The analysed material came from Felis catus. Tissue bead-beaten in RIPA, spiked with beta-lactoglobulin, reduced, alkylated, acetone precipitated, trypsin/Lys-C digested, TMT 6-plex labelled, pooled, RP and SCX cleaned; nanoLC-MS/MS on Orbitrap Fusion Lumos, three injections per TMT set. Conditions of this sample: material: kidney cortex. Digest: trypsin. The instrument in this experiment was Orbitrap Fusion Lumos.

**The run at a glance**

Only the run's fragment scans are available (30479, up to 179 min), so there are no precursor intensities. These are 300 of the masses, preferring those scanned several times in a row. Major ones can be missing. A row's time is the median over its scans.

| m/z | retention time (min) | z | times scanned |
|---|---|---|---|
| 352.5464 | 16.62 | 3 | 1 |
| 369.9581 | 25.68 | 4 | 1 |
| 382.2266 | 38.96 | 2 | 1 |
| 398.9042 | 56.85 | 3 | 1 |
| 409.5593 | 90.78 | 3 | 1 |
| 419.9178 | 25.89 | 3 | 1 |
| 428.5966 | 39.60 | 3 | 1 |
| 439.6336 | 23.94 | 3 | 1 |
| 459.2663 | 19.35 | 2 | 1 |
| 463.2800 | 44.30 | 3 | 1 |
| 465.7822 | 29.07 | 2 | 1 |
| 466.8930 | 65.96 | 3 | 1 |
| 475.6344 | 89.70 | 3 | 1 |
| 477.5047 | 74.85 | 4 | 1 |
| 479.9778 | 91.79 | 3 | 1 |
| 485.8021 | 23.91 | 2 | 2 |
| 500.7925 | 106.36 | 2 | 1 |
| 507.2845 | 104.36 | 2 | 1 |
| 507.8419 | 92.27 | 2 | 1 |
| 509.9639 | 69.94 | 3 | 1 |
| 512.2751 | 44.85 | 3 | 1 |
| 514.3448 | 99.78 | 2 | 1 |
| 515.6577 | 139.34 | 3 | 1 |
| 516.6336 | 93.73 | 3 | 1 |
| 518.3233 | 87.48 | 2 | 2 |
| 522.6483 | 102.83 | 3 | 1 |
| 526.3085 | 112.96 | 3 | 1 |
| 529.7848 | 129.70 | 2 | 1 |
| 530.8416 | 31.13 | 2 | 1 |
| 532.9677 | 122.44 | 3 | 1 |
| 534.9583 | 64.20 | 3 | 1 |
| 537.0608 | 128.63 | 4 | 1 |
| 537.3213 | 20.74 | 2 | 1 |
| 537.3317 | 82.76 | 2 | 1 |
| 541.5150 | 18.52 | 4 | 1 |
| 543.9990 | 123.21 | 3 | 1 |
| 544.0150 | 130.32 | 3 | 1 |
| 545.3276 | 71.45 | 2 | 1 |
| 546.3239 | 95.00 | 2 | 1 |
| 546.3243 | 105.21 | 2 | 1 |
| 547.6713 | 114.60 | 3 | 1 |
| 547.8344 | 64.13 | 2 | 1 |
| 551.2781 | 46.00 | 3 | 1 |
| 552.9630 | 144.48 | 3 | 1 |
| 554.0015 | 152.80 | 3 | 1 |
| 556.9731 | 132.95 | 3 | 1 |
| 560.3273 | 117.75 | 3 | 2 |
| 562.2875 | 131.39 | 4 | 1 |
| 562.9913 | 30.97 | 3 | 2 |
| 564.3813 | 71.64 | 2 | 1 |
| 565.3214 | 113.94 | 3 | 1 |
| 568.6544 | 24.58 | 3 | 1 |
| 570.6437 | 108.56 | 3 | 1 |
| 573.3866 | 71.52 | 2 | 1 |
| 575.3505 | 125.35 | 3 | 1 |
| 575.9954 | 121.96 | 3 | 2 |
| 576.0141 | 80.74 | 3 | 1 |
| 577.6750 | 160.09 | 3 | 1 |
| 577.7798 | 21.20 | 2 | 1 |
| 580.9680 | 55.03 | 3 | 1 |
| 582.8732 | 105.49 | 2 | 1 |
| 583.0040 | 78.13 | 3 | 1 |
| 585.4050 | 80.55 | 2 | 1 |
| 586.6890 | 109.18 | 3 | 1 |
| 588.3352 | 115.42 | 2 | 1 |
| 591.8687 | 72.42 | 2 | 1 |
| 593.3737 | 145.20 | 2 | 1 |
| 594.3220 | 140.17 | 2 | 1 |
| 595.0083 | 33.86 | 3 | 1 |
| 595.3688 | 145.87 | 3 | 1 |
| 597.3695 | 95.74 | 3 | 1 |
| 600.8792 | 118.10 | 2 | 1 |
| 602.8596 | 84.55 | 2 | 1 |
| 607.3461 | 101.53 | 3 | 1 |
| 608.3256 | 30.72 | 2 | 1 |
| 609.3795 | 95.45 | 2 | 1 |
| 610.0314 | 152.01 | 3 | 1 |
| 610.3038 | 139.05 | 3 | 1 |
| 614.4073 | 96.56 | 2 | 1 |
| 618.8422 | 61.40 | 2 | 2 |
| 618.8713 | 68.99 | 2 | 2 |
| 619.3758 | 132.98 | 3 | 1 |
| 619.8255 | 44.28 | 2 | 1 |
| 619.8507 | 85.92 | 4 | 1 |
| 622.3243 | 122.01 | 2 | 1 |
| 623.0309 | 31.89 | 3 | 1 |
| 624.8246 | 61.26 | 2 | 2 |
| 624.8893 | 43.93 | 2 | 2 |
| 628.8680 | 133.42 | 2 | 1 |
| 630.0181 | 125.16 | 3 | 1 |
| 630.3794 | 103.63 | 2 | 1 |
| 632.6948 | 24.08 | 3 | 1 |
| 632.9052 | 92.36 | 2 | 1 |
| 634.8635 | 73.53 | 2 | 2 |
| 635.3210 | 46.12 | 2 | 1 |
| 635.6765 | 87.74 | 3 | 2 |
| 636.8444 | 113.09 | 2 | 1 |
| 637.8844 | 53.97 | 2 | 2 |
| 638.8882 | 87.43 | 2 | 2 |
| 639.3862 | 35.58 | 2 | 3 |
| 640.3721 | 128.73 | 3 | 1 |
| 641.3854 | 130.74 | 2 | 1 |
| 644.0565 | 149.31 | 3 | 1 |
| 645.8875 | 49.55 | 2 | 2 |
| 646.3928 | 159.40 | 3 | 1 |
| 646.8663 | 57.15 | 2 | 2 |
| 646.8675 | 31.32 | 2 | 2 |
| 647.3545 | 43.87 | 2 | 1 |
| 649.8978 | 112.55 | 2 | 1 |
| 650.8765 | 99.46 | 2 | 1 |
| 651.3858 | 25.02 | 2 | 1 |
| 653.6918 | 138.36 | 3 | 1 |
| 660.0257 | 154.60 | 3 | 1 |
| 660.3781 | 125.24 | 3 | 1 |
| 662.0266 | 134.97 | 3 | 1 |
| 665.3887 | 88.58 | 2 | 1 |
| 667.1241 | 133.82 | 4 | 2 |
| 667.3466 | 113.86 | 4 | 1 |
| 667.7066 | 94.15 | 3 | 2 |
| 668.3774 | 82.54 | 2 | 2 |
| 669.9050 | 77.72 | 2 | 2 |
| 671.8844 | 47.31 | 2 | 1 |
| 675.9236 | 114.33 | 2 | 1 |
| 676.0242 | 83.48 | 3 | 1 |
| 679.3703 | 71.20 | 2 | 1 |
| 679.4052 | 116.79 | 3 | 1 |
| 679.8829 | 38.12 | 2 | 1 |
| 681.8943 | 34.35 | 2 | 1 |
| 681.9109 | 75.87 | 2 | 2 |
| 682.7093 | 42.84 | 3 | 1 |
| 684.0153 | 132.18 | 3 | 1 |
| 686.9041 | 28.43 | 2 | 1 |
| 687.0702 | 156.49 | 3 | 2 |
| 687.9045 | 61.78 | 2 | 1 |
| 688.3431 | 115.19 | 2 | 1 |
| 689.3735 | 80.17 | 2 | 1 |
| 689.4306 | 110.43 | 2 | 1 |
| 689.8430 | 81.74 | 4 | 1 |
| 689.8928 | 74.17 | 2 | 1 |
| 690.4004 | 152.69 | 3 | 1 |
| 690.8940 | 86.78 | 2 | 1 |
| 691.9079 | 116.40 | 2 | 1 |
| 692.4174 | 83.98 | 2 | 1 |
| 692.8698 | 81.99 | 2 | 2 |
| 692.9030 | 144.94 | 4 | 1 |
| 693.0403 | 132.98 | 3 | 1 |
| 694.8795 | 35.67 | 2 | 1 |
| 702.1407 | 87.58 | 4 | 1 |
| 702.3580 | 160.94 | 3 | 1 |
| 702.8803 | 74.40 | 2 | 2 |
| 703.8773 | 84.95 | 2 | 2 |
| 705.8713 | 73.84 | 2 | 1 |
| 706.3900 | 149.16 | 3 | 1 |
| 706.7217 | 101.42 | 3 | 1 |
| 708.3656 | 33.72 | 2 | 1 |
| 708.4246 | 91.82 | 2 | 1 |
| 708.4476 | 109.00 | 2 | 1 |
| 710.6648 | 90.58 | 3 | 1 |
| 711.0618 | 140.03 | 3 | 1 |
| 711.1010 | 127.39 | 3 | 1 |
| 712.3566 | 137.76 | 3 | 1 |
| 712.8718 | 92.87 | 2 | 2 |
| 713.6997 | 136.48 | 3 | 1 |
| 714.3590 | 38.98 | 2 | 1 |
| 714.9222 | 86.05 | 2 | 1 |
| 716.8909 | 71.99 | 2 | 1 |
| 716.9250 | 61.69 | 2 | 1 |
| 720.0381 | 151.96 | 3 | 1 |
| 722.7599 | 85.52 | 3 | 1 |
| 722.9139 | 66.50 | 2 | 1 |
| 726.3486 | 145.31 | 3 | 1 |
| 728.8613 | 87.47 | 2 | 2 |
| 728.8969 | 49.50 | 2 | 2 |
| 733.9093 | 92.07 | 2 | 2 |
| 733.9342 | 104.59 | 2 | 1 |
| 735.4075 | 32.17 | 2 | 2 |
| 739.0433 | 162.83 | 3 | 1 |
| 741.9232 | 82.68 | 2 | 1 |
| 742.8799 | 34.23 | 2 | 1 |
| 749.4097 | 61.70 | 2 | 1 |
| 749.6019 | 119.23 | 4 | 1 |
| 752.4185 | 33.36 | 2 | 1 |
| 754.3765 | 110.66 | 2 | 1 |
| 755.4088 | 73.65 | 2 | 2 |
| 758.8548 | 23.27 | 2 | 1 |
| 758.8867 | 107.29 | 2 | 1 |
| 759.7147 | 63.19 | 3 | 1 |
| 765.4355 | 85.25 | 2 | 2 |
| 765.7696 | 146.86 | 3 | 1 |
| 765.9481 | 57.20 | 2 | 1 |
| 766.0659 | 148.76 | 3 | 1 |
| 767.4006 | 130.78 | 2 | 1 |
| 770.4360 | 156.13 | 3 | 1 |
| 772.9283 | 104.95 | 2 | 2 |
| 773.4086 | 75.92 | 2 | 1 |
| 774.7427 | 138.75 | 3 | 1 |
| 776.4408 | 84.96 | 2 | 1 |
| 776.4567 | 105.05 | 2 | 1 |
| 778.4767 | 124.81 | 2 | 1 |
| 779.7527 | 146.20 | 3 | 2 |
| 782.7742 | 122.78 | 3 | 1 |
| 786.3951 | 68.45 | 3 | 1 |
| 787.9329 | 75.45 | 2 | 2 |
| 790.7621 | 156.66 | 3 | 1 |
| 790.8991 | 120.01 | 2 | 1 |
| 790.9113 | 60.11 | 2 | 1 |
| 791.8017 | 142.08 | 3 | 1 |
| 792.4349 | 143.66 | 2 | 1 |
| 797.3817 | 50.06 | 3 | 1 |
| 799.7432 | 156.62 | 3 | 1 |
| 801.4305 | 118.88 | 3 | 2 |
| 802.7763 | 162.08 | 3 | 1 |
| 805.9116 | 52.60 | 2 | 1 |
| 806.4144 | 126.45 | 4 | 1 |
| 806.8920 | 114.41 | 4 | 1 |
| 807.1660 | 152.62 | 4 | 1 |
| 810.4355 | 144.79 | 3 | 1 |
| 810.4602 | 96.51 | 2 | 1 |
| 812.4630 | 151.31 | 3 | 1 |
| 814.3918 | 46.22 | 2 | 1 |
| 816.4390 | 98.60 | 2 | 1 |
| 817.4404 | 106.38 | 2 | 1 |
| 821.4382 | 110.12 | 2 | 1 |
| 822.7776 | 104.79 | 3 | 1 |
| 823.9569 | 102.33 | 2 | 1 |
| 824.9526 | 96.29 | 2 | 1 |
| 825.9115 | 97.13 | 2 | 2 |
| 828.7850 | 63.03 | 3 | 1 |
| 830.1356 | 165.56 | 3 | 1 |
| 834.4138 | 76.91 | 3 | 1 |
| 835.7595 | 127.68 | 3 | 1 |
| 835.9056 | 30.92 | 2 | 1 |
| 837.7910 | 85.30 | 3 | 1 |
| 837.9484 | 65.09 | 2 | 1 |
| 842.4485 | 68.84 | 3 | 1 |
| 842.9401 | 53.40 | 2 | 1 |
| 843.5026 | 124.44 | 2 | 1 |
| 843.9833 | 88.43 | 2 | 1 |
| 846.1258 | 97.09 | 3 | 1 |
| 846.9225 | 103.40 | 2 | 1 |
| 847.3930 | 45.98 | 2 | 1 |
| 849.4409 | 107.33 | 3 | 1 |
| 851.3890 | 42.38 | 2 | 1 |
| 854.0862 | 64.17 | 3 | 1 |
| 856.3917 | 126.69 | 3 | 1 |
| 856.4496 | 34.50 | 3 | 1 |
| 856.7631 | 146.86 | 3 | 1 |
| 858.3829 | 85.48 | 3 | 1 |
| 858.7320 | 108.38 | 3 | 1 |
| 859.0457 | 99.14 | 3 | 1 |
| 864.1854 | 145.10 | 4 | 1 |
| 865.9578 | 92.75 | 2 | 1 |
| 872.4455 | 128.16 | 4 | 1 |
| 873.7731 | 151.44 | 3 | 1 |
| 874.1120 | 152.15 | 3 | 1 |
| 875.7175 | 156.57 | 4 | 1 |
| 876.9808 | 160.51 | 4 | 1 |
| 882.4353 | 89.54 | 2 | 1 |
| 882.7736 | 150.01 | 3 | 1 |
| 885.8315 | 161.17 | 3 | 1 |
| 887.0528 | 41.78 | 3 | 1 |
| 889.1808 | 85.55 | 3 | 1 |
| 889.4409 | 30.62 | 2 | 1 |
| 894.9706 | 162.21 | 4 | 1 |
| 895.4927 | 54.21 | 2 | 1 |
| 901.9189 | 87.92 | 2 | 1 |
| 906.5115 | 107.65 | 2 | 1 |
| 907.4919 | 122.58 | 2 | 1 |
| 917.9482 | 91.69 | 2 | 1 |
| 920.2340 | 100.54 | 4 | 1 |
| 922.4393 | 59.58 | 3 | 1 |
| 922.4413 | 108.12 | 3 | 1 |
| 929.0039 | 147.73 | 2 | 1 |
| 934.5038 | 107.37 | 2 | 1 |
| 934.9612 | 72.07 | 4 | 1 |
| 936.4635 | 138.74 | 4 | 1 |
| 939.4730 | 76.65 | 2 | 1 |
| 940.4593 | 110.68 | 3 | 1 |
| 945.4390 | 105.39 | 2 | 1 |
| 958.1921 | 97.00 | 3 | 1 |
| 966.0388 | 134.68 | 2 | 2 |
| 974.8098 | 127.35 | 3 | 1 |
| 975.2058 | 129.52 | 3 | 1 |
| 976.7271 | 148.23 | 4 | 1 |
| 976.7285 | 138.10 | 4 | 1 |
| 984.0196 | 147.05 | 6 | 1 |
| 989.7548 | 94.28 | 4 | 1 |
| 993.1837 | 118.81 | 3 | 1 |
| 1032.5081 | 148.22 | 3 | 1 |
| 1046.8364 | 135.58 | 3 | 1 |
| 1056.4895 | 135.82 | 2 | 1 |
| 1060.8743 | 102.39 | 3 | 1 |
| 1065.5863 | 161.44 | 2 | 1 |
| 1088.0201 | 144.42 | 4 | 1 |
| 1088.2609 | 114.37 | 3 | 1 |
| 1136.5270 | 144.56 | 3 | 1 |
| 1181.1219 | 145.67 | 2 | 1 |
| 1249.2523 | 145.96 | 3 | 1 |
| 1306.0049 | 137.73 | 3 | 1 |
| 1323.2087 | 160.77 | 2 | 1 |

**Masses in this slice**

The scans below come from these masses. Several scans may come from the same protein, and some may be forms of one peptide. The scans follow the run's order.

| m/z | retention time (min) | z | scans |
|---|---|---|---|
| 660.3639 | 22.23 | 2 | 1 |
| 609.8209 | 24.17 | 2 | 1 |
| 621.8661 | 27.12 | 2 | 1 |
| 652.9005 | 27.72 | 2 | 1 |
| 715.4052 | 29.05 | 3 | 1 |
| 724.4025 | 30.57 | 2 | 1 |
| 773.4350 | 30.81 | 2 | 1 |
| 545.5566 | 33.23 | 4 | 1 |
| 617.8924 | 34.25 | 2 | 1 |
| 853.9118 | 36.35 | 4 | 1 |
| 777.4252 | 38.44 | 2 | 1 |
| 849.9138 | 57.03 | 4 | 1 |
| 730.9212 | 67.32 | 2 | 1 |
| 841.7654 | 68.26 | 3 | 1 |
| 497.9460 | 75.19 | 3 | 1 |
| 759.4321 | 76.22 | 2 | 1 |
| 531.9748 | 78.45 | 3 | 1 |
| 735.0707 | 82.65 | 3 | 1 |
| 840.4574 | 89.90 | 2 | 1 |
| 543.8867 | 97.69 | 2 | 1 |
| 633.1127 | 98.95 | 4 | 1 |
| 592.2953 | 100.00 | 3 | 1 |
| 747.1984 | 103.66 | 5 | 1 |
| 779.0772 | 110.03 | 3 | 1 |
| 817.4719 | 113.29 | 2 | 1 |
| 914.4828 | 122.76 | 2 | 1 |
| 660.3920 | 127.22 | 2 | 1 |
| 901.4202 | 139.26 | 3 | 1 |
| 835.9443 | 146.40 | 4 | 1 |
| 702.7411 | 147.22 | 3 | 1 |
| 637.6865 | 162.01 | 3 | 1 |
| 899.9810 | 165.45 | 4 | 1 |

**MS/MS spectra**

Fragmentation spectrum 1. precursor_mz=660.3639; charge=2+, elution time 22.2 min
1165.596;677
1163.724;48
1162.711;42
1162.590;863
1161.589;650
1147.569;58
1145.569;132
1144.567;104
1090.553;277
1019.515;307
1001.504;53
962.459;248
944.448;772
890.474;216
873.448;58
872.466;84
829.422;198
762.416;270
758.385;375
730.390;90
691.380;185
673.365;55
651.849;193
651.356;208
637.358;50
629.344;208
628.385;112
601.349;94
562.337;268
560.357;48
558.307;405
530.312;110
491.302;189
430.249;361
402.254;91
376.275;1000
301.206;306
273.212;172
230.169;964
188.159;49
Best match: [+229.1629]-AEQAEADK[+229.1629] - 99%
Fragment assignments: 230.169 whole tag, 273.212 a1, 301.206 b1, 376.275 y1, 402.254 a2, 430.249 b2, 491.302 y2, 530.312 a3, 558.307 b3, 562.337 y3, 601.349 a4, 629.344 b4, 651.356 prec-H2O(2+), 651.849 prec-NH3(2+), 673.365 y4-H2O, 691.380 y4, 730.390 a5, 758.385 b5, 762.416 y5, 829.422 b6, 872.466 y6-H2O, 873.448 y6-NH3, 890.474 y6, 944.448 b7, 1001.504 y7-H2O, 1019.515 y7

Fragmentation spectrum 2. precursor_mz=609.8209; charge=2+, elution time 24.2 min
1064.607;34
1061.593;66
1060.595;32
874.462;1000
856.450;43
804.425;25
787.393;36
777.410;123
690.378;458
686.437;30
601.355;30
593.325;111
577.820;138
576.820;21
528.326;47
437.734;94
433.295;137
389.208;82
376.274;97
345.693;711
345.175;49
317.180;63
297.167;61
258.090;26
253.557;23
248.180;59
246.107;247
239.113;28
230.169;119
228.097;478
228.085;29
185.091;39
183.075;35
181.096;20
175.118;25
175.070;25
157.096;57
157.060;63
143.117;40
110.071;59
Best match: SSAVPSPC[+57.0215]GK[+229.1629] - 99%
Fragment assignments: 157.060 b2-H2O, 157.096 internal PS-CO, 175.070 b2, 185.091 internal PS, 228.097 b3-H2O, 230.169 whole tag, 246.107 b3, 258.090 internal PC[+57.0215], 317.180 a4, 345.175 b4, 376.274 y1, 389.208 y5(2+), 433.295 y2, 437.734 y6(2+), 593.325 y3, 690.378 y4, 777.410 y5, 856.450 y6-H2O, 874.462 y6

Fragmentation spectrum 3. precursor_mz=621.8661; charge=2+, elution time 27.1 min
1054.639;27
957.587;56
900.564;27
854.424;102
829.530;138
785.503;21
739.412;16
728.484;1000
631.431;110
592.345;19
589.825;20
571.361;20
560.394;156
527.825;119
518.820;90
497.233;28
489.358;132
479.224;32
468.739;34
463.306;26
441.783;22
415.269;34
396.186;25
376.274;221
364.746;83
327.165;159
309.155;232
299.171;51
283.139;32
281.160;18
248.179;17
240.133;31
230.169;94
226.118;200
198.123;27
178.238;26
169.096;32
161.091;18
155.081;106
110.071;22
Best match: no confident match

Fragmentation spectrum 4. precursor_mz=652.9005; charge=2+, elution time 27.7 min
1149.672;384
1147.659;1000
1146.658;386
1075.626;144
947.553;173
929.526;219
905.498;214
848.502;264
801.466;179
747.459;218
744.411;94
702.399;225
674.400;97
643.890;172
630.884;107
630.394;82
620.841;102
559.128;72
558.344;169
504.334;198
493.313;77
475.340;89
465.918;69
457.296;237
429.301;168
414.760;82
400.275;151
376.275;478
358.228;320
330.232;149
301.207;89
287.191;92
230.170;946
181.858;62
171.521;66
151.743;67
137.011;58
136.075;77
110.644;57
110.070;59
Best match: [+229.1629]-GAVTGSVQK[+229.1629] - 99%
Fragment assignments: 230.170 whole tag, 287.191 b1, 330.232 a2, 358.228 b2, 376.275 y1, 429.301 a3, 457.296 b3, 504.334 y2, 558.344 b4, 643.890 prec-H2O(2+), 674.400 a6, 702.399 b6, 747.459 y5, 801.466 b7, 848.502 y6, 929.526 b8

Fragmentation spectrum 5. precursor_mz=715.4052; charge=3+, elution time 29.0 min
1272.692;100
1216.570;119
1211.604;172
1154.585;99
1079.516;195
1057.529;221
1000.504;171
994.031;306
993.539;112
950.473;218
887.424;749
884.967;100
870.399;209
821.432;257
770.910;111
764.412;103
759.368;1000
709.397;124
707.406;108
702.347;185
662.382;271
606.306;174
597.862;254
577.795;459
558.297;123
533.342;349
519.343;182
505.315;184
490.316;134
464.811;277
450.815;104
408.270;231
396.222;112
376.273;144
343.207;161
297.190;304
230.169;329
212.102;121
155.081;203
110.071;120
Best match: [+229.1629]-VK[+229.1629]EIHEEGC[+57.0215]VEK[+229.1629] - 99%
Fragment assignments: 110.071 immonium H, 230.169 whole tag, 376.273 y1, 408.270 b3(2+), 464.811 b4(2+), 505.315 y2, 533.342 b5(2+), 597.862 b6(2+), 662.382 b7(2+), 709.397 prec-H2O(3+), 764.412 y4, 770.910 b9(2+), 821.432 y5, 884.967 b11(2+), 950.473 y6, 1079.516 y7, 1216.570 y8

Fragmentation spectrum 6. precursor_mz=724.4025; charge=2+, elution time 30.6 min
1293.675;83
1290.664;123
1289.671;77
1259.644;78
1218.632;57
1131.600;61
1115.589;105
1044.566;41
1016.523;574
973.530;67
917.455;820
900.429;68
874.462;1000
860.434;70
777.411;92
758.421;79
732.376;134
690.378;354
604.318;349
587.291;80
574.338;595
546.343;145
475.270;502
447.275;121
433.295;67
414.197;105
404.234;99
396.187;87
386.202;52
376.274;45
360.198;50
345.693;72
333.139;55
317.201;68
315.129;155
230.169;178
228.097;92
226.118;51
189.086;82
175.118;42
Compared with scan 2, the neutral mass is about 229.16 Da heavier. The peaks in common include scan 2's y1, y2, y4, y5 and y6. Shifted by that mass: that scan's b2 to 404.234, b3 to 475.270, b4 to 574.338.
Best match: [+229.1629]-SSAVPSPC[+57.0215]GK[+229.1629] - 99%
Fragment assignments: 230.169 whole tag, 317.201 b1, 376.274 y1, 404.234 b2, 433.295 y2, 447.275 a3, 475.270 b3, 546.343 a4, 574.338 b4, 690.378 y4, 758.421 b6, 777.411 y5, 874.462 y6, 973.530 y7, 1044.566 y8, 1131.600 y9

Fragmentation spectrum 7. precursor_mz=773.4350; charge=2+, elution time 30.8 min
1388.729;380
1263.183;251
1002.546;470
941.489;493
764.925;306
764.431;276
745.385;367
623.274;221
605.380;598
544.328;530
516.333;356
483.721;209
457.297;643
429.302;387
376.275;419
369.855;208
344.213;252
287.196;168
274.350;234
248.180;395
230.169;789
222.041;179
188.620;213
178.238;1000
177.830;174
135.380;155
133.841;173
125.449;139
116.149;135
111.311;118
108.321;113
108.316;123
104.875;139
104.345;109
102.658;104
Best match: [+229.1629]-GGLSPANDTGAK[+229.1629] - 99%
Fragment assignments: 230.169 whole tag, 344.213 b2, 376.275 y1, 429.302 a3, 457.297 b3, 516.333 a4, 544.328 b4, 605.380 y4, 764.431 prec-H2O(2+), 764.925 prec-NH3(2+), 941.489 b8, 1002.546 y8

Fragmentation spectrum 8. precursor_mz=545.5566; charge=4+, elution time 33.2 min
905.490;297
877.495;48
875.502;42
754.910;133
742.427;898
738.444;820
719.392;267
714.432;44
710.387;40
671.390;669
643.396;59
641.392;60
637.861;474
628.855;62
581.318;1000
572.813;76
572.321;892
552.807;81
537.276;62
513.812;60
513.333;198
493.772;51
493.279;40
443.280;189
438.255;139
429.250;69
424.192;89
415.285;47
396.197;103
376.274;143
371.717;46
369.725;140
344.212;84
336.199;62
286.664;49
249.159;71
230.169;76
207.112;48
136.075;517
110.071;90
Best match: [+229.1629]-NVEVAYIGTQHPQHK[+229.1629] - 99%
Fragment assignments: 110.071 immonium H, 136.075 immonium Y, 230.169 whole tag, 344.212 b1, 369.725 y4(2+), 376.274 y1, 415.285 a2, 424.192 internal GTQH, 438.255 y5(2+), 443.280 b2, 493.772 y6-NH3(2+), 513.333 y2, 552.807 y7(2+), 572.321 b3, 581.318 y8(2+), 628.855 y9-H2O(2+), 637.861 y9(2+), 641.392 y3, 643.396 a4, 671.390 b4, 710.387 y10-H2O(2+), 714.432 a5, 719.392 y10(2+), 738.444 y4, 742.427 b5, 754.910 y11(2+), 875.502 y5, 877.495 a6, 905.490 b6

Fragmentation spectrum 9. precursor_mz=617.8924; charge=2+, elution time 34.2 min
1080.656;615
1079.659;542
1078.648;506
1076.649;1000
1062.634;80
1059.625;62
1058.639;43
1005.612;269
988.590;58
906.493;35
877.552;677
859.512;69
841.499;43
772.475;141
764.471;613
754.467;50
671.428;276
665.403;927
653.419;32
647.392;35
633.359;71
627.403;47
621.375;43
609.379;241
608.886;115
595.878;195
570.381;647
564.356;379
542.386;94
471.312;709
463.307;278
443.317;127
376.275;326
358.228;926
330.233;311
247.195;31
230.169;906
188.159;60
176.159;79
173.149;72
Best match: [+229.1629]-QLVTTSK[+229.1629] - 99%
Fragment assignments: 230.169 whole tag, 330.233 a1, 358.228 b1, 376.275 y1, 443.317 a2, 463.307 y2, 471.312 b2, 542.386 a3, 564.356 y3, 570.381 b3, 608.886 prec-H2O(2+), 609.379 prec-NH3(2+), 647.392 y4-H2O, 653.419 b4-H2O, 665.403 y4, 671.428 b4, 754.467 b5-H2O, 764.471 y5, 772.475 b5, 841.499 b6-H2O, 859.512 b6, 877.552 y6

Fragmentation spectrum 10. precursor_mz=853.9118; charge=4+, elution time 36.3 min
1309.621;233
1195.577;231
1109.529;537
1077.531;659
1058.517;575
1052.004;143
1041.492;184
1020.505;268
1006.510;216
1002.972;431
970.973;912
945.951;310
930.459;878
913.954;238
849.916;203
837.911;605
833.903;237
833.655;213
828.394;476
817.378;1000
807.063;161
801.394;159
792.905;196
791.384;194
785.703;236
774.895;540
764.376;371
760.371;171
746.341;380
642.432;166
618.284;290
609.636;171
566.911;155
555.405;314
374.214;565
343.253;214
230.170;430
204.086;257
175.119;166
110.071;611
Best match: [+229.1629]-LLVSM[+15.9949]C[+57.0215]QGNRDENQNVNHQLAQEDAQR - 99%
Fragment assignments: 110.071 immonium H, 175.119 y1, 230.170 whole tag, 343.253 b1, 374.214 y3, 555.405 b3, 618.284 y5, 642.432 b4, 746.341 y6, 760.371 b11(2+), 785.703 b18(3+), 817.378 y7, 828.394 b19(3+), 837.911 prec-CH4SO(4+), 930.459 y8, 945.951 b14(2+), 1002.972 b15(2+), 1041.492 y9-NH3, 1058.517 y9, 1109.529 b17(2+), 1195.577 y10, 1309.621 y11

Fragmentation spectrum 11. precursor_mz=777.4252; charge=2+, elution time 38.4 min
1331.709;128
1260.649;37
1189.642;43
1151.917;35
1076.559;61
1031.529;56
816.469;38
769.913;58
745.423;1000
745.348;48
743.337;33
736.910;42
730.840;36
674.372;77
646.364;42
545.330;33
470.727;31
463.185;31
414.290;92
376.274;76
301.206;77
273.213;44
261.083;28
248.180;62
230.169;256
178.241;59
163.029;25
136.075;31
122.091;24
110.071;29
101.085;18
Best match: [+229.1629]-ALMETQQM[+15.9949]K[+229.1629] - 99%
Fragment assignments: 230.169 whole tag, 273.213 a1, 301.206 b1, 376.274 y1, 414.290 b2, 545.330 b3, 674.372 b4, 745.423 prec-CH4SO(2+), 816.469 y5-CH4SO, 1031.529 b7, 1076.559 y7-CH4SO, 1189.642 y8-CH4SO

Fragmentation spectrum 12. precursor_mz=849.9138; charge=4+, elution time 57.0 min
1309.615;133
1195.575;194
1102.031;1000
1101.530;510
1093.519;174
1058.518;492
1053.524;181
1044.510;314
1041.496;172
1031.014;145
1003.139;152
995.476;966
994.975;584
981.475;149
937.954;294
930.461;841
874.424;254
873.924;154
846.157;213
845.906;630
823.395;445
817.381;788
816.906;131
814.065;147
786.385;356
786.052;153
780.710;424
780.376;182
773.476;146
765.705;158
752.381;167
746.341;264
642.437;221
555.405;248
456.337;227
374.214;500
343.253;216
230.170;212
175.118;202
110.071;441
Against scan 10, this peptide measures about 15.99 Da lighter. Shared peaks include scan 10's y1, y3, y6, y7, y8, y9, y10 and y11. Shifted by that mass, divided by the ion's charge: that scan's b11(2+) to 752.381, b14(2+) to 937.954, b15(2+) to 994.975, b17(2+) to 1101.530, b18(3+) to 780.376.
Best match: [+229.1629]-LLVSMC[+57.0215]QGNRDENQNVNHQLAQEDAQR - 99%
Fragment assignments: 110.071 immonium H, 175.118 y1, 230.170 whole tag, 343.253 b1, 374.214 y3, 456.337 b2, 555.405 b3, 642.437 b4, 746.341 y6, 752.381 b11(2+), 773.476 b5, 780.376 b18(3+), 780.710 b18(3+) M+1, 816.906 b12(2+), 817.381 y7, 873.924 b13(2+), 874.424 b13(2+) M+1, 930.461 y8, 937.954 b14(2+), 994.975 b15(2+), 995.476 b15(2+) M+1, 1041.496 y9-NH3, 1044.510 b16(2+), 1058.518 y9, 1101.530 b17(2+), 1102.031 b17(2+) M+1, 1195.575 y10, 1309.615 y11

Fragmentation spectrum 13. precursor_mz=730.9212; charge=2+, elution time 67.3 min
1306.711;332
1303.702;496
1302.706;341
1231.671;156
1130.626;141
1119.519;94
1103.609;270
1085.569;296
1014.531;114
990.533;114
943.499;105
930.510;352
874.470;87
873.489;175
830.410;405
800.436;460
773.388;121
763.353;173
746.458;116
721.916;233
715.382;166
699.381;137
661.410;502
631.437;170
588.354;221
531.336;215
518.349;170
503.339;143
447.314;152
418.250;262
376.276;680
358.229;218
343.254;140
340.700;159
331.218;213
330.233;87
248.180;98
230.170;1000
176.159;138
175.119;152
Best match: [+229.1629]-QLEDDIAAK[+229.1629] - 99%
Fragment assignments: 230.170 whole tag, 330.233 a1, 358.229 b1, 376.276 y1, 447.314 y2, 518.349 y3, 631.437 y4, 715.382 b4, 721.916 prec-H2O(2+), 746.458 y5, 830.410 b5, 943.499 b6, 990.533 y7, 1014.531 b7, 1085.569 b8, 1103.609 y8

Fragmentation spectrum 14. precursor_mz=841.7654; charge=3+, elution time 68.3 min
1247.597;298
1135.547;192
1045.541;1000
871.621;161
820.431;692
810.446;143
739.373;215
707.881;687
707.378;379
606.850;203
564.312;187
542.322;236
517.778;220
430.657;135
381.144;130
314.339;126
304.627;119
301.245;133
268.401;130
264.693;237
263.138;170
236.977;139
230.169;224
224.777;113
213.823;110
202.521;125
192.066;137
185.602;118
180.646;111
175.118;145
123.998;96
Best match: [+229.1629]-VRETM[+15.9949]TALQSDPQQQELFR picked at isotope +1 - 75%
Fragment assignments: 175.118 y1, 230.169 whole tag, 301.245 a1, 517.778 b7(2+), 564.312 y4, 739.373 b11(2+), 820.431 y6, 1045.541 y8, 1247.597 y10

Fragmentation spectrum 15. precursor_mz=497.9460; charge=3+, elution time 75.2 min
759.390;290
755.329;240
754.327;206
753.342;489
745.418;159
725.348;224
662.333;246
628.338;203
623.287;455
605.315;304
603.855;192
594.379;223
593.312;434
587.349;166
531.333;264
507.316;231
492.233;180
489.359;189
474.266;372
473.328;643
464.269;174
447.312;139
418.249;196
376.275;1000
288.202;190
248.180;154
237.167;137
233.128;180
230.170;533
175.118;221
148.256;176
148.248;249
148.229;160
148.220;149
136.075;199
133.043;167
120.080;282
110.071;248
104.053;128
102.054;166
Best match: [+229.1629]-STLSQ[+0.9840]GTLGELR - 80%
Fragment assignments: 102.054 immonium E, 175.118 y1, 230.170 whole tag, 288.202 y2, 418.249 b2, 474.266 y4, 531.333 b3, 587.349 y5, 745.418 y7

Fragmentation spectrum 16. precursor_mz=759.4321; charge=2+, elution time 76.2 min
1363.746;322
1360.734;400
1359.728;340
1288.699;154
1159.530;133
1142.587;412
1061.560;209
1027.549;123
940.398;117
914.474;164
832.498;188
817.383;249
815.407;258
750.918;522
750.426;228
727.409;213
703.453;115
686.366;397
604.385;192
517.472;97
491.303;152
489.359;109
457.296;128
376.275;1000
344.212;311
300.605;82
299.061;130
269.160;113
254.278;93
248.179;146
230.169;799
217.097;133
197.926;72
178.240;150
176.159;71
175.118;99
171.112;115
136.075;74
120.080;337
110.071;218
Best match: [+229.1629]-NLNDEVLDK[+229.1629] - 99%
Fragment assignments: 230.169 whole tag, 344.212 b1, 376.275 y1, 457.296 b2, 491.303 y2, 604.385 y3, 686.366 b4, 703.453 y4, 750.426 prec-H2O(2+), 750.918 prec-NH3(2+), 815.407 b5, 832.498 y5, 914.474 b6, 1061.560 y7, 1142.587 b8

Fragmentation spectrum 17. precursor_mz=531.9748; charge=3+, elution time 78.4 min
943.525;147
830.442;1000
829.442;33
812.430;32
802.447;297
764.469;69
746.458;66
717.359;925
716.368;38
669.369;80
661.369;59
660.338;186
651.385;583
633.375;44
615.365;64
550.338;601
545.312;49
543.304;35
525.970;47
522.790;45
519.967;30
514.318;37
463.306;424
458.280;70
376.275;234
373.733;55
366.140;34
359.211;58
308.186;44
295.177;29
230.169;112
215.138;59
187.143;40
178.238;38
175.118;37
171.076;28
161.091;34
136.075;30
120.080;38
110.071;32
Best match: [+229.1629]-EVSDGLLTSSK[+229.1629] - 99%
Fragment assignments: 187.143 internal LT-CO, 215.138 internal LT, 230.169 whole tag, 359.211 b1, 373.733 y5-H2O(2+), 376.275 y1, 458.280 b2, 463.306 y2, 525.970 prec-H2O(3+), 545.312 b3, 550.338 y3, 633.375 y4-H2O, 651.385 y4, 660.338 b4, 717.359 b5, 746.458 y5-H2O, 764.469 y5, 802.447 a6, 812.430 b6-H2O, 830.442 b6, 943.525 b7

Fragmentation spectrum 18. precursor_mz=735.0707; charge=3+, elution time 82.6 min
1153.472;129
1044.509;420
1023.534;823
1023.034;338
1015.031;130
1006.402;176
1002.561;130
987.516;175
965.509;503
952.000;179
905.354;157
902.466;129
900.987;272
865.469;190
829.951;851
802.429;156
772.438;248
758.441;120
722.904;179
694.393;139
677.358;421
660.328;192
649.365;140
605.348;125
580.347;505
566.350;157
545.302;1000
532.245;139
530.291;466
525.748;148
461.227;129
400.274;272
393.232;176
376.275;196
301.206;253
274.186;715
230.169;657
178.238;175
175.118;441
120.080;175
Best match: [+229.1629]-AVLC[+57.0215]EK[+229.1629]PMGVN[+0.9840]AAEVR - 99%
Fragment assignments: 175.118 y1, 230.169 whole tag, 274.186 y2, 301.206 b1, 400.274 b2, 545.302 y5, 580.347 b6(2+), 660.328 y6, 694.393 b8(2+), 722.904 b9(2+), 772.438 b10(2+), 802.429 b5, 829.951 b11(2+), 865.469 b12(2+), 900.987 b13(2+), 902.466 y14(2+), 952.000 y15(2+), 965.509 b14(2+), 1044.509 y10

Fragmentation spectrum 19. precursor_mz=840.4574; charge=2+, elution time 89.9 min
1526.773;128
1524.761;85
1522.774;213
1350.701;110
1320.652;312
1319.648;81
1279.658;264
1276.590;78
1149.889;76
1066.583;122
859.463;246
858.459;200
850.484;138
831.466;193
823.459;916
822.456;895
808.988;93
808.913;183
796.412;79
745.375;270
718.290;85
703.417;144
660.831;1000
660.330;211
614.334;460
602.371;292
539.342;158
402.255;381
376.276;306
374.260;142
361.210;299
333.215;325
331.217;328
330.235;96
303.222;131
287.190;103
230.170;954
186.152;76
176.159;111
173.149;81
Best match: [+229.1629]-TAPDMIPGEYK[+229.1629] - 99%
Fragment assignments: 230.170 whole tag, 303.222 a1, 331.217 b1, 374.260 a2, 376.276 y1, 402.255 b2, 539.342 y2, 614.334 b4, 745.375 b5, 822.456 y5, 823.459 y5 M+1, 858.459 b6, 1066.583 y7
Probably mixed in: [+229.1629]-MPPC[+57.0215]DFTPEK[+229.1629], charge 2, m/z 840.43; its peaks: 602.371 y3, 703.417 y4, 850.484 y5, 1319.648 y9

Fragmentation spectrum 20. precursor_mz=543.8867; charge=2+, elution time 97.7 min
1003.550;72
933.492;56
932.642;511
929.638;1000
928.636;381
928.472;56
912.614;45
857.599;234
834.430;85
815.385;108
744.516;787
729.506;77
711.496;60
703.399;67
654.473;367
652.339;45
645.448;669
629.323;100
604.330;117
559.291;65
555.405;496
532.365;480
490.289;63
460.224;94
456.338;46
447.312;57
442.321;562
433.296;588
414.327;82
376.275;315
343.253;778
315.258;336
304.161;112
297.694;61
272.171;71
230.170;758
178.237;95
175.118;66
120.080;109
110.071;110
Best match: unknown

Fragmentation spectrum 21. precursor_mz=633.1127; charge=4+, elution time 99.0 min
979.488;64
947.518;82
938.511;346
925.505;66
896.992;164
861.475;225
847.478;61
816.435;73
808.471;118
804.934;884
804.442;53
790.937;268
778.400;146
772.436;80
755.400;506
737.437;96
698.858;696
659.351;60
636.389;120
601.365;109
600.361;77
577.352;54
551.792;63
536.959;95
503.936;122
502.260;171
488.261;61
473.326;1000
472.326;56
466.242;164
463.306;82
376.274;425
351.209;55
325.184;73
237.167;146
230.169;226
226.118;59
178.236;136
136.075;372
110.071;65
Best match: [+229.1629]-IEQFHSRPGDIVIATYPK[+229.1629] - 99%
Fragment assignments: 110.071 immonium H, 136.075 immonium Y, 230.169 whole tag, 237.167 y2(2+), 376.274 y1, 466.242 b10(3+), 473.326 y2, 503.936 b11(3+), 536.959 b12(3+), 636.389 y3, 698.858 b10(2+), 737.437 y4, 755.400 b11(2+), 804.934 b12(2+), 808.471 y5, 861.475 b13(2+), 896.992 b14(2+), 938.511 b15-H2O(2+), 947.518 b15(2+)

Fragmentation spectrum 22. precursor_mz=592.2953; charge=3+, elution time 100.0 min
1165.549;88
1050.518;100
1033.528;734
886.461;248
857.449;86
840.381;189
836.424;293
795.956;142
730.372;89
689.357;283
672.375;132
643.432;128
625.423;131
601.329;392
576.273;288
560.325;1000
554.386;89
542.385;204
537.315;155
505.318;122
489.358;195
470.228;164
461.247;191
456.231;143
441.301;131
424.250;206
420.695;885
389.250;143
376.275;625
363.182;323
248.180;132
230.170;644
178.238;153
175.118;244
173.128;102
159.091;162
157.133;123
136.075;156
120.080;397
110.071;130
Best match: [+229.1629]-GHWDDVFLDSAQR - 99%
Fragment assignments: 110.071 immonium H, 120.080 immonium F, 159.091 immonium W, 175.118 y1, 230.170 whole tag, 363.182 b4(2+), 420.695 b5(2+), 424.250 b2, 461.247 y4, 470.228 b6(2+), 576.273 y5, 689.357 y6, 836.424 y7, 840.381 b5, 1050.518 y9, 1165.549 y10

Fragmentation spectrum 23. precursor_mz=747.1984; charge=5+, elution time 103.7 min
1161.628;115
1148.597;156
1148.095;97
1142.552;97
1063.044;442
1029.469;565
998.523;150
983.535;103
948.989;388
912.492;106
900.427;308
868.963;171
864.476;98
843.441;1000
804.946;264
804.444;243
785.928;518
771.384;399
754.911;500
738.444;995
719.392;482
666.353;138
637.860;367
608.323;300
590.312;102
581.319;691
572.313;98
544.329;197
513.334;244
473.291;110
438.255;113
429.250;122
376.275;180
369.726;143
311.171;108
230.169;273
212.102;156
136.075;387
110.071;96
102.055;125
Against scan 8, this peptide measures about 1552.76 Da heavier. The peaks in common include that scan's y2, y4, y4(2+), y5(2+), y8(2+), y9(2+), y10(2+) and y11(2+).
Best match: [+229.1629]-AYGSYEELAK[+229.1629]DPNVEVAYIGTQHPQHK[+229.1629] - 99%
Fragment assignments: 102.055 immonium E, 110.071 immonium H, 136.075 immonium Y, 212.102 internal PN, 230.169 whole tag, 311.171 internal PNV, 369.726 y4(2+), 376.275 y1, 438.255 y5(2+), 473.291 internal K[+229.1629]D, 513.334 y2, 544.329 internal AK[+229.1629]D, 572.313 y8-H2O(2+), 581.319 y8(2+), 590.312 b4-H2O, 608.323 b4, 637.860 y9(2+), 719.392 y10(2+), 738.444 y4, 754.911 y11(2+), 771.384 b5, 785.928 b10(2+), 804.444 y12(2+), 804.946 y12(2+) M+1, 843.441 b11(2+), 868.963 y13(2+), 900.427 b6, 948.989 b13(2+), 998.523 b14(2+), 1029.469 b7, 1063.044 b15(2+), 1142.552 b8, 1148.095 b17(2+), 1148.597 b17(2+) M+1, 1161.628 y8

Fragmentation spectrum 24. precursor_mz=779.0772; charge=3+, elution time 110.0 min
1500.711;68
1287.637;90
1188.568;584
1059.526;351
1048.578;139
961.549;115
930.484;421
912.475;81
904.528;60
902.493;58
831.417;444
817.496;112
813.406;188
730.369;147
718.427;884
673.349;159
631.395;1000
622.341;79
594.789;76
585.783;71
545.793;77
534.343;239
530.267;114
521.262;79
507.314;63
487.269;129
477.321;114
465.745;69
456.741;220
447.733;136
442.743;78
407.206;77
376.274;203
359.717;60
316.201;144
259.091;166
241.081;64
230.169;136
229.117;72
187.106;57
Best match: [+229.1629]-QEWGTVEEVSGSVSPGTK[+229.1629] - 99%
Fragment assignments: 187.106 internal VS, 229.117 internal VE, 230.169 whole tag, 241.081 internal EE-H2O, 259.091 internal EE, 316.201 y4(2+), 359.717 y5(2+), 376.274 y1, 477.321 y2, 487.269 b2, 534.343 y3, 631.395 y4, 673.349 b3, 718.427 y5, 730.369 b4, 813.406 b5-H2O, 817.496 y6, 831.417 b5, 902.493 a6, 904.528 y7, 912.475 b6-H2O, 930.484 b6, 961.549 y8, 1048.578 y9, 1059.526 b7, 1188.568 b8, 1287.637 b9, 1500.711 b12-H2O

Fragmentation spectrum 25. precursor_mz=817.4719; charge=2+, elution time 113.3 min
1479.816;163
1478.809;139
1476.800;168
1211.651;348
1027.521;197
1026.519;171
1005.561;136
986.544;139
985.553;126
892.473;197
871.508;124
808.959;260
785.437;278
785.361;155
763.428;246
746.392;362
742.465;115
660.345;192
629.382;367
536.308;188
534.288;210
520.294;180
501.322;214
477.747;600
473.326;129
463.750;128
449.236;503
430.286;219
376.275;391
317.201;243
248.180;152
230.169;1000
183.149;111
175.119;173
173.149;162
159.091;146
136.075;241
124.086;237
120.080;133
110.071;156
Best match: [+229.1629]-SLAQLENLC[+57.0215]K[+229.1629] - 99%
Fragment assignments: 230.169 whole tag, 317.201 b1, 376.275 y1, 430.286 b2, 473.326 a3, 501.322 b3, 536.308 y2, 629.382 b4, 742.465 b5, 763.428 y4, 808.959 prec-NH3(2+), 871.508 b6, 892.473 y5, 985.553 b7, 1005.561 y6

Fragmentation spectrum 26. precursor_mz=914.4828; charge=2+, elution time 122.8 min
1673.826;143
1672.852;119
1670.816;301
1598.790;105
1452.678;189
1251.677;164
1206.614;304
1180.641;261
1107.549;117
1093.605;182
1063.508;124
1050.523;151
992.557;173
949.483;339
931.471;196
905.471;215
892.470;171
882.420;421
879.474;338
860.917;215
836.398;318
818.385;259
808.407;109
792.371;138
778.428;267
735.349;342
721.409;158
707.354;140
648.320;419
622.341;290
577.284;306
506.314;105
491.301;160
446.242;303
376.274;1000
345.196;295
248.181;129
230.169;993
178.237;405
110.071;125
Best match: [+229.1629]-DTMASTITGVMDK[+229.1629] - 99%
Fragment assignments: 230.169 whole tag, 345.196 b1, 376.274 y1, 446.242 b2, 491.301 y2, 577.284 b3, 622.341 y3, 648.320 b4, 707.354 a5, 721.409 y4, 735.349 b5, 778.428 y5, 808.407 a6, 818.385 b6-H2O, 836.398 b6, 879.474 y6, 905.471 prec-H2O(2+), 931.471 b7-H2O, 949.483 b7, 992.557 y7, 1050.523 b8, 1093.605 y8, 1107.549 b9, 1180.641 y9, 1206.614 b10, 1251.677 y10, 1452.678 b12

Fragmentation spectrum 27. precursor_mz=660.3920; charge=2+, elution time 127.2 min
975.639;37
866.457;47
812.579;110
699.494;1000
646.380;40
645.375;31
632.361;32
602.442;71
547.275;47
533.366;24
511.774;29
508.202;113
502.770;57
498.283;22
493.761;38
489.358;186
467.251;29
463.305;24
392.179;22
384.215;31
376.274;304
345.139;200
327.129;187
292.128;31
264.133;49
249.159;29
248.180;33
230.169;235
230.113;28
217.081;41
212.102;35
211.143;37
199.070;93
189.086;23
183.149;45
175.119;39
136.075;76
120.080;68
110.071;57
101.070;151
Best match: DTQYLPLLK[+229.1629] - 99%
Fragment assignments: 101.070 immonium Q, 136.075 immonium Y, 183.149 internal LP-CO, 189.086 a2, 199.070 b2-H2O, 211.143 internal LP, 212.102 internal TQ-H2O, 217.081 b2, 230.113 internal TQ, 230.169 whole tag, 264.133 internal QY-CO, 292.128 internal QY, 327.129 b3-H2O, 345.139 b3, 376.274 y1, 489.358 y2, 508.202 b4, 602.442 y3, 699.494 y4, 812.579 y5, 975.639 y6

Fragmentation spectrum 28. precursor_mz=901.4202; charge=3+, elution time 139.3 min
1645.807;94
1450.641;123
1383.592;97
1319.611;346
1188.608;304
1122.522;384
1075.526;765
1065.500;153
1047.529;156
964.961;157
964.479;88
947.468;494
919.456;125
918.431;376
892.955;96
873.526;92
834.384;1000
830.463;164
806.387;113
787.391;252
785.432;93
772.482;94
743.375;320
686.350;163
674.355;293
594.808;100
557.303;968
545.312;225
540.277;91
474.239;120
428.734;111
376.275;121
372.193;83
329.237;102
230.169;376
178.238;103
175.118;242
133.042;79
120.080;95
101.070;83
Best match: [+229.1629]-VTDEC[+57.0215]IQIMGGM[+15.9949]GFMTEPGVER - 85%; alternatively [+229.1629]-VTDEC[+57.0215]IQIM[+15.9949]GGMGFMTEPGVER - 15%
Fragment assignments, assuming the first: 101.070 immonium Q, 120.080 immonium F, 133.042 immonium C(cam), 175.118 y1, 230.169 whole tag, 329.237 b1, 540.277 y5-NH3, 545.312 b3, 557.303 y5, 674.355 b4, 686.350 y6, 787.391 y7, 806.387 a5, 834.384 b5, 918.431 y8, 947.468 b6, 1047.529 a7, 1065.500 y9, 1075.526 b7, 1122.522 y10, 1188.608 b8, 1383.592 y13, 1450.641 y14-CH4SO

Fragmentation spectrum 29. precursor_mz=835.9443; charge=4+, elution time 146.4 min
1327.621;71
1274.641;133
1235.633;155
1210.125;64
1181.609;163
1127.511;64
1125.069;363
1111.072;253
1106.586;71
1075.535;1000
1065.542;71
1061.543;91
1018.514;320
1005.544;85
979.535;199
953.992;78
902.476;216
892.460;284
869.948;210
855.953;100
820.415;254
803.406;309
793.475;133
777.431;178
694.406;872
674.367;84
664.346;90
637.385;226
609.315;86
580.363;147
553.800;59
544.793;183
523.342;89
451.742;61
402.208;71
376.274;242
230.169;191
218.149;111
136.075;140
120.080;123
Best match: [+229.1629]-ASNTAEVYFDGVRVPAENVLGEVGGGFK[+229.1629] - 99%
Fragment assignments: 120.080 immonium F, 136.075 immonium Y, 230.169 whole tag, 376.274 y1, 523.342 y2, 580.363 y3, 637.385 y4, 674.367 b5, 694.406 y5, 793.475 y6, 803.406 b6, 820.415 b13(2+), 869.948 b14(2+), 902.476 b7, 953.992 b16(2+), 979.535 y8, 1018.514 b17(2+), 1065.542 b8, 1075.535 b18(2+), 1125.069 b19(2+), 1181.609 b20(2+), 1210.125 b21(2+), 1274.641 b22(2+), 1327.621 b10

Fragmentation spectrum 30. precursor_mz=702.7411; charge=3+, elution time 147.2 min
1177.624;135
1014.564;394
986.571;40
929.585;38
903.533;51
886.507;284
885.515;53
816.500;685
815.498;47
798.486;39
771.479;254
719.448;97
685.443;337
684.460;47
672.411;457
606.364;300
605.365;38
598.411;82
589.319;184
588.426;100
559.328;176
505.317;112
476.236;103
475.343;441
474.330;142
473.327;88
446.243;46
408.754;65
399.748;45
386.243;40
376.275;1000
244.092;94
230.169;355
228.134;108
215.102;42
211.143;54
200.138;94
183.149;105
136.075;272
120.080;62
Best match: [+229.1629]-SELLVDQYLPLTEK[+229.1629] - 99%
Fragment assignments: 136.075 immonium Y, 183.149 internal LP-CO, 211.143 internal LP, 215.102 internal VD, 230.169 whole tag, 244.092 internal DQ, 376.275 y1, 399.748 y5-H2O(2+), 408.754 y5(2+), 446.243 b2, 505.317 y2, 559.328 b3, 606.364 y3, 672.411 b4, 719.448 y4, 771.479 b5, 798.486 y5-H2O, 816.500 y5, 886.507 b6, 929.585 y6, 986.571 a7, 1014.564 b7, 1177.624 b8

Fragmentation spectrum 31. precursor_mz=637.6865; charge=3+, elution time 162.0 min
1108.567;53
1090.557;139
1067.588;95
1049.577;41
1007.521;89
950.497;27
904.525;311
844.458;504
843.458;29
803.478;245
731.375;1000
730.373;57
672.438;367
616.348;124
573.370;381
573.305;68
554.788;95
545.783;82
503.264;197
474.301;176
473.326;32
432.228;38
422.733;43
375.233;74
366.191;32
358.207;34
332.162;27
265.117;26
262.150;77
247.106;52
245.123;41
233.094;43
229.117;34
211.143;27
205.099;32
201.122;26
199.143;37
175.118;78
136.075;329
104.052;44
Best match: [+229.1629]-DSAIDLYTMVVVLSR - 99%
Fragment assignments: 104.052 immonium M, 136.075 immonium Y, 175.118 y1, 199.143 internal VV, 201.122 internal LS, 205.099 internal TM-CO, 229.117 internal ID, 233.094 internal TM, 245.123 y2-NH3, 247.106 internal YT-H2O, 262.150 y2, 265.117 internal YT, 332.162 internal TMV, 358.207 y3-NH3, 375.233 y3, 432.228 b2, 474.301 y4, 503.264 b3, 573.370 y5, 616.348 b4, 672.438 y6, 731.375 b5, 803.478 y7, 844.458 b6, 904.525 y8, 1007.521 b7, 1049.577 y9-H2O, 1067.588 y9, 1090.557 b8-H2O, 1108.567 b8

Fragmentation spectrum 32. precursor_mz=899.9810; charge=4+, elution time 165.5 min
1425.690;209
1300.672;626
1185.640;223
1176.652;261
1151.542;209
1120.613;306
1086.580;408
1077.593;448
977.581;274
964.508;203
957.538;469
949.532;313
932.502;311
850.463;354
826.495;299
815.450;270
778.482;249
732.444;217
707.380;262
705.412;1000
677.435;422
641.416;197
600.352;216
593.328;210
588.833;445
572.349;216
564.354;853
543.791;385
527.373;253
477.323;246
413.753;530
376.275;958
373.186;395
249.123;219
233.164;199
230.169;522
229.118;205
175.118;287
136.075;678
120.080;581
Best match: [+229.1629]-LAINQGMEVDLVTGLAIEEAC[+57.0215]YAQTISTK[+229.1629] - 90%
Fragment assignments: 136.075 immonium Y, 229.118 internal EV, 230.169 whole tag, 376.275 y1, 477.323 y2, 527.373 b3, 564.354 y3, 641.416 b4, 677.435 y4, 778.482 y5, 826.495 b6, 957.538 b7, 977.581 y7, 1086.580 b8, 1185.640 b9, 1300.672 b10

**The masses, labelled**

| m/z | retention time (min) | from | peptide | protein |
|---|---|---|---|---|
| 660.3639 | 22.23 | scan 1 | [+229.1629]-AEQAEADK[+229.1629] | TPM1 |
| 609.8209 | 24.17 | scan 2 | SSAVPSPC[+57.0215]GK[+229.1629] | ACADVL |
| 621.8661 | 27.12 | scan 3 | no label | - |
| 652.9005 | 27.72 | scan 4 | [+229.1629]-GAVTGSVQK[+229.1629] | PLIN2 |
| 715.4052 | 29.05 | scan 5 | [+229.1629]-VK[+229.1629]EIHEEGC[+57.0215]VEK[+229.1629] | CD63 |
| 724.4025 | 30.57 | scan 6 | [+229.1629]-SSAVPSPC[+57.0215]GK[+229.1629] | ACADVL |
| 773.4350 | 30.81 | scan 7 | [+229.1629]-GGLSPANDTGAK[+229.1629] | NMT1 |
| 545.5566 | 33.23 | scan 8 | [+229.1629]-NVEVAYIGTQHPQHK[+229.1629] | BAX |
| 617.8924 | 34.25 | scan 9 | [+229.1629]-QLVTTSK[+229.1629] | FGA |
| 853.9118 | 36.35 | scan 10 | [+229.1629]-LLVSM[+15.9949]C[+57.0215]QGNRDENQNVNHQLAQEDAQR | PPP3CB |
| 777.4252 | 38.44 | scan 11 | [+229.1629]-ALMETQQM[+15.9949]K[+229.1629] | FGA |
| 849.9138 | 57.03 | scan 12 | [+229.1629]-LLVSMC[+57.0215]QGNRDENQNVNHQLAQEDAQR | PPP3CB |
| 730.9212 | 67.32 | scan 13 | [+229.1629]-QLEDDIAAK[+229.1629] | TPM1 |
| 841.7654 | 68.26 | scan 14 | [+229.1629]-VRETM[+15.9949]TALQSDPQQQELFR picked at isotope +1 (uncertain) | ACADVL, if the peptide is right |
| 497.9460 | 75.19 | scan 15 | [+229.1629]-STLSQ[+0.9840]GTLGELR (uncertain) | BAX, if the peptide is right |
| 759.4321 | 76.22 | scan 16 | [+229.1629]-NLNDEVLDK[+229.1629] | SULT1B1 |
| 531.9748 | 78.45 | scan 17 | [+229.1629]-EVSDGLLTSSK[+229.1629] | PLIN2 |
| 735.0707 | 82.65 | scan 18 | [+229.1629]-AVLC[+57.0215]EK[+229.1629]PMGVN[+0.9840]AAEVR | BAX |
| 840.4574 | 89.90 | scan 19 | [+229.1629]-TAPDMIPGEYK[+229.1629] | FGA |
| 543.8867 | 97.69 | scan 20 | no label | - |
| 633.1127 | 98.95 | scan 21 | [+229.1629]-IEQFHSRPGDIVIATYPK[+229.1629] | SULT1B1 |
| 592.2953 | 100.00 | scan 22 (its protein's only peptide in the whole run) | [+229.1629]-GHWDDVFLDSAQR | RPAP3 (rests on one peptide) |
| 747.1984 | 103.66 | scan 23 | [+229.1629]-AYGSYEELAK[+229.1629]DPNVEVAYIGTQHPQHK[+229.1629] | BAX |
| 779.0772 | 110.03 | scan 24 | [+229.1629]-QEWGTVEEVSGSVSPGTK[+229.1629] | FGA |
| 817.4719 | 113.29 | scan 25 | [+229.1629]-SLAQLENLC[+57.0215]K[+229.1629] | XPO7 |
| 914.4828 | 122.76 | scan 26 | [+229.1629]-DTMASTITGVMDK[+229.1629] | PLIN2 |
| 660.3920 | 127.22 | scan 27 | DTQYLPLLK[+229.1629] | FGA |
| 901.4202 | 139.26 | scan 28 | [+229.1629]-VTDEC[+57.0215]IQIMGGM[+15.9949]GFMTEPGVER (site uncertain) | ACADVL |
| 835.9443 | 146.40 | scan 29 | [+229.1629]-ASNTAEVYFDGVRVPAENVLGEVGGGFK[+229.1629] | ACADVL |
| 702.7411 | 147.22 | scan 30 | [+229.1629]-SELLVDQYLPLTEK[+229.1629] | PLIN2 |
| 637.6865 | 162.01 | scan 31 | [+229.1629]-DSAIDLYTMVVVLSR | ACADVL |
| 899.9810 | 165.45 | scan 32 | [+229.1629]-LAINQGMEVDLVTGLAIEEAC[+57.0215]YAQTISTK[+229.1629] | AUH |

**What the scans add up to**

- Scans 1 and 13: 2 peptides of Tropomyosin 1 (TPM1, A0ABI7YX75). These scans cover residues 22-29 and 38-46 of its 326 residues.
- Scans 2, 6, 28, 29 and 31: 4 peptides of Very long-chain specific acyl-CoA dehydrogenase, mitochondrial (ACADVL, A0ABI7XMS7). These scans cover residues 230-239, 304-331, 429-450 and 570-584 of its 655 residues. Scan 14 may belong here too.
- Scans 4, 17, 26 and 30: 4 peptides of Perilipin (PLIN2, A0ABI7YFU1). These scans cover residues 128-140, 143-151, 183-196 and 365-375 of its 436 residues.
- Scans 8, 18 and 23: 3 peptides of Trans-1,2-dihydrobenzene-1,2-diol dehydrogenase (BAX, A0ABI7Y8B6). These scans cover residues 54-80 and 92-107 of its 335 residues. Scan 15 may belong here too.
- Scans 9, 11, 19, 24 and 27: 5 peptides of Fibrinogen alpha chain (FGA, A0ABI7Z0H7). These scans cover residues 217-225, 228-238, 250-258, 452-469 and 609-615 of its 901 residues.
- Scans 16 and 21: 2 peptides of Sulfotransferase (SULT1B1, M3W895). These scans cover residues 31-48 and 215-223 of its 296 residues.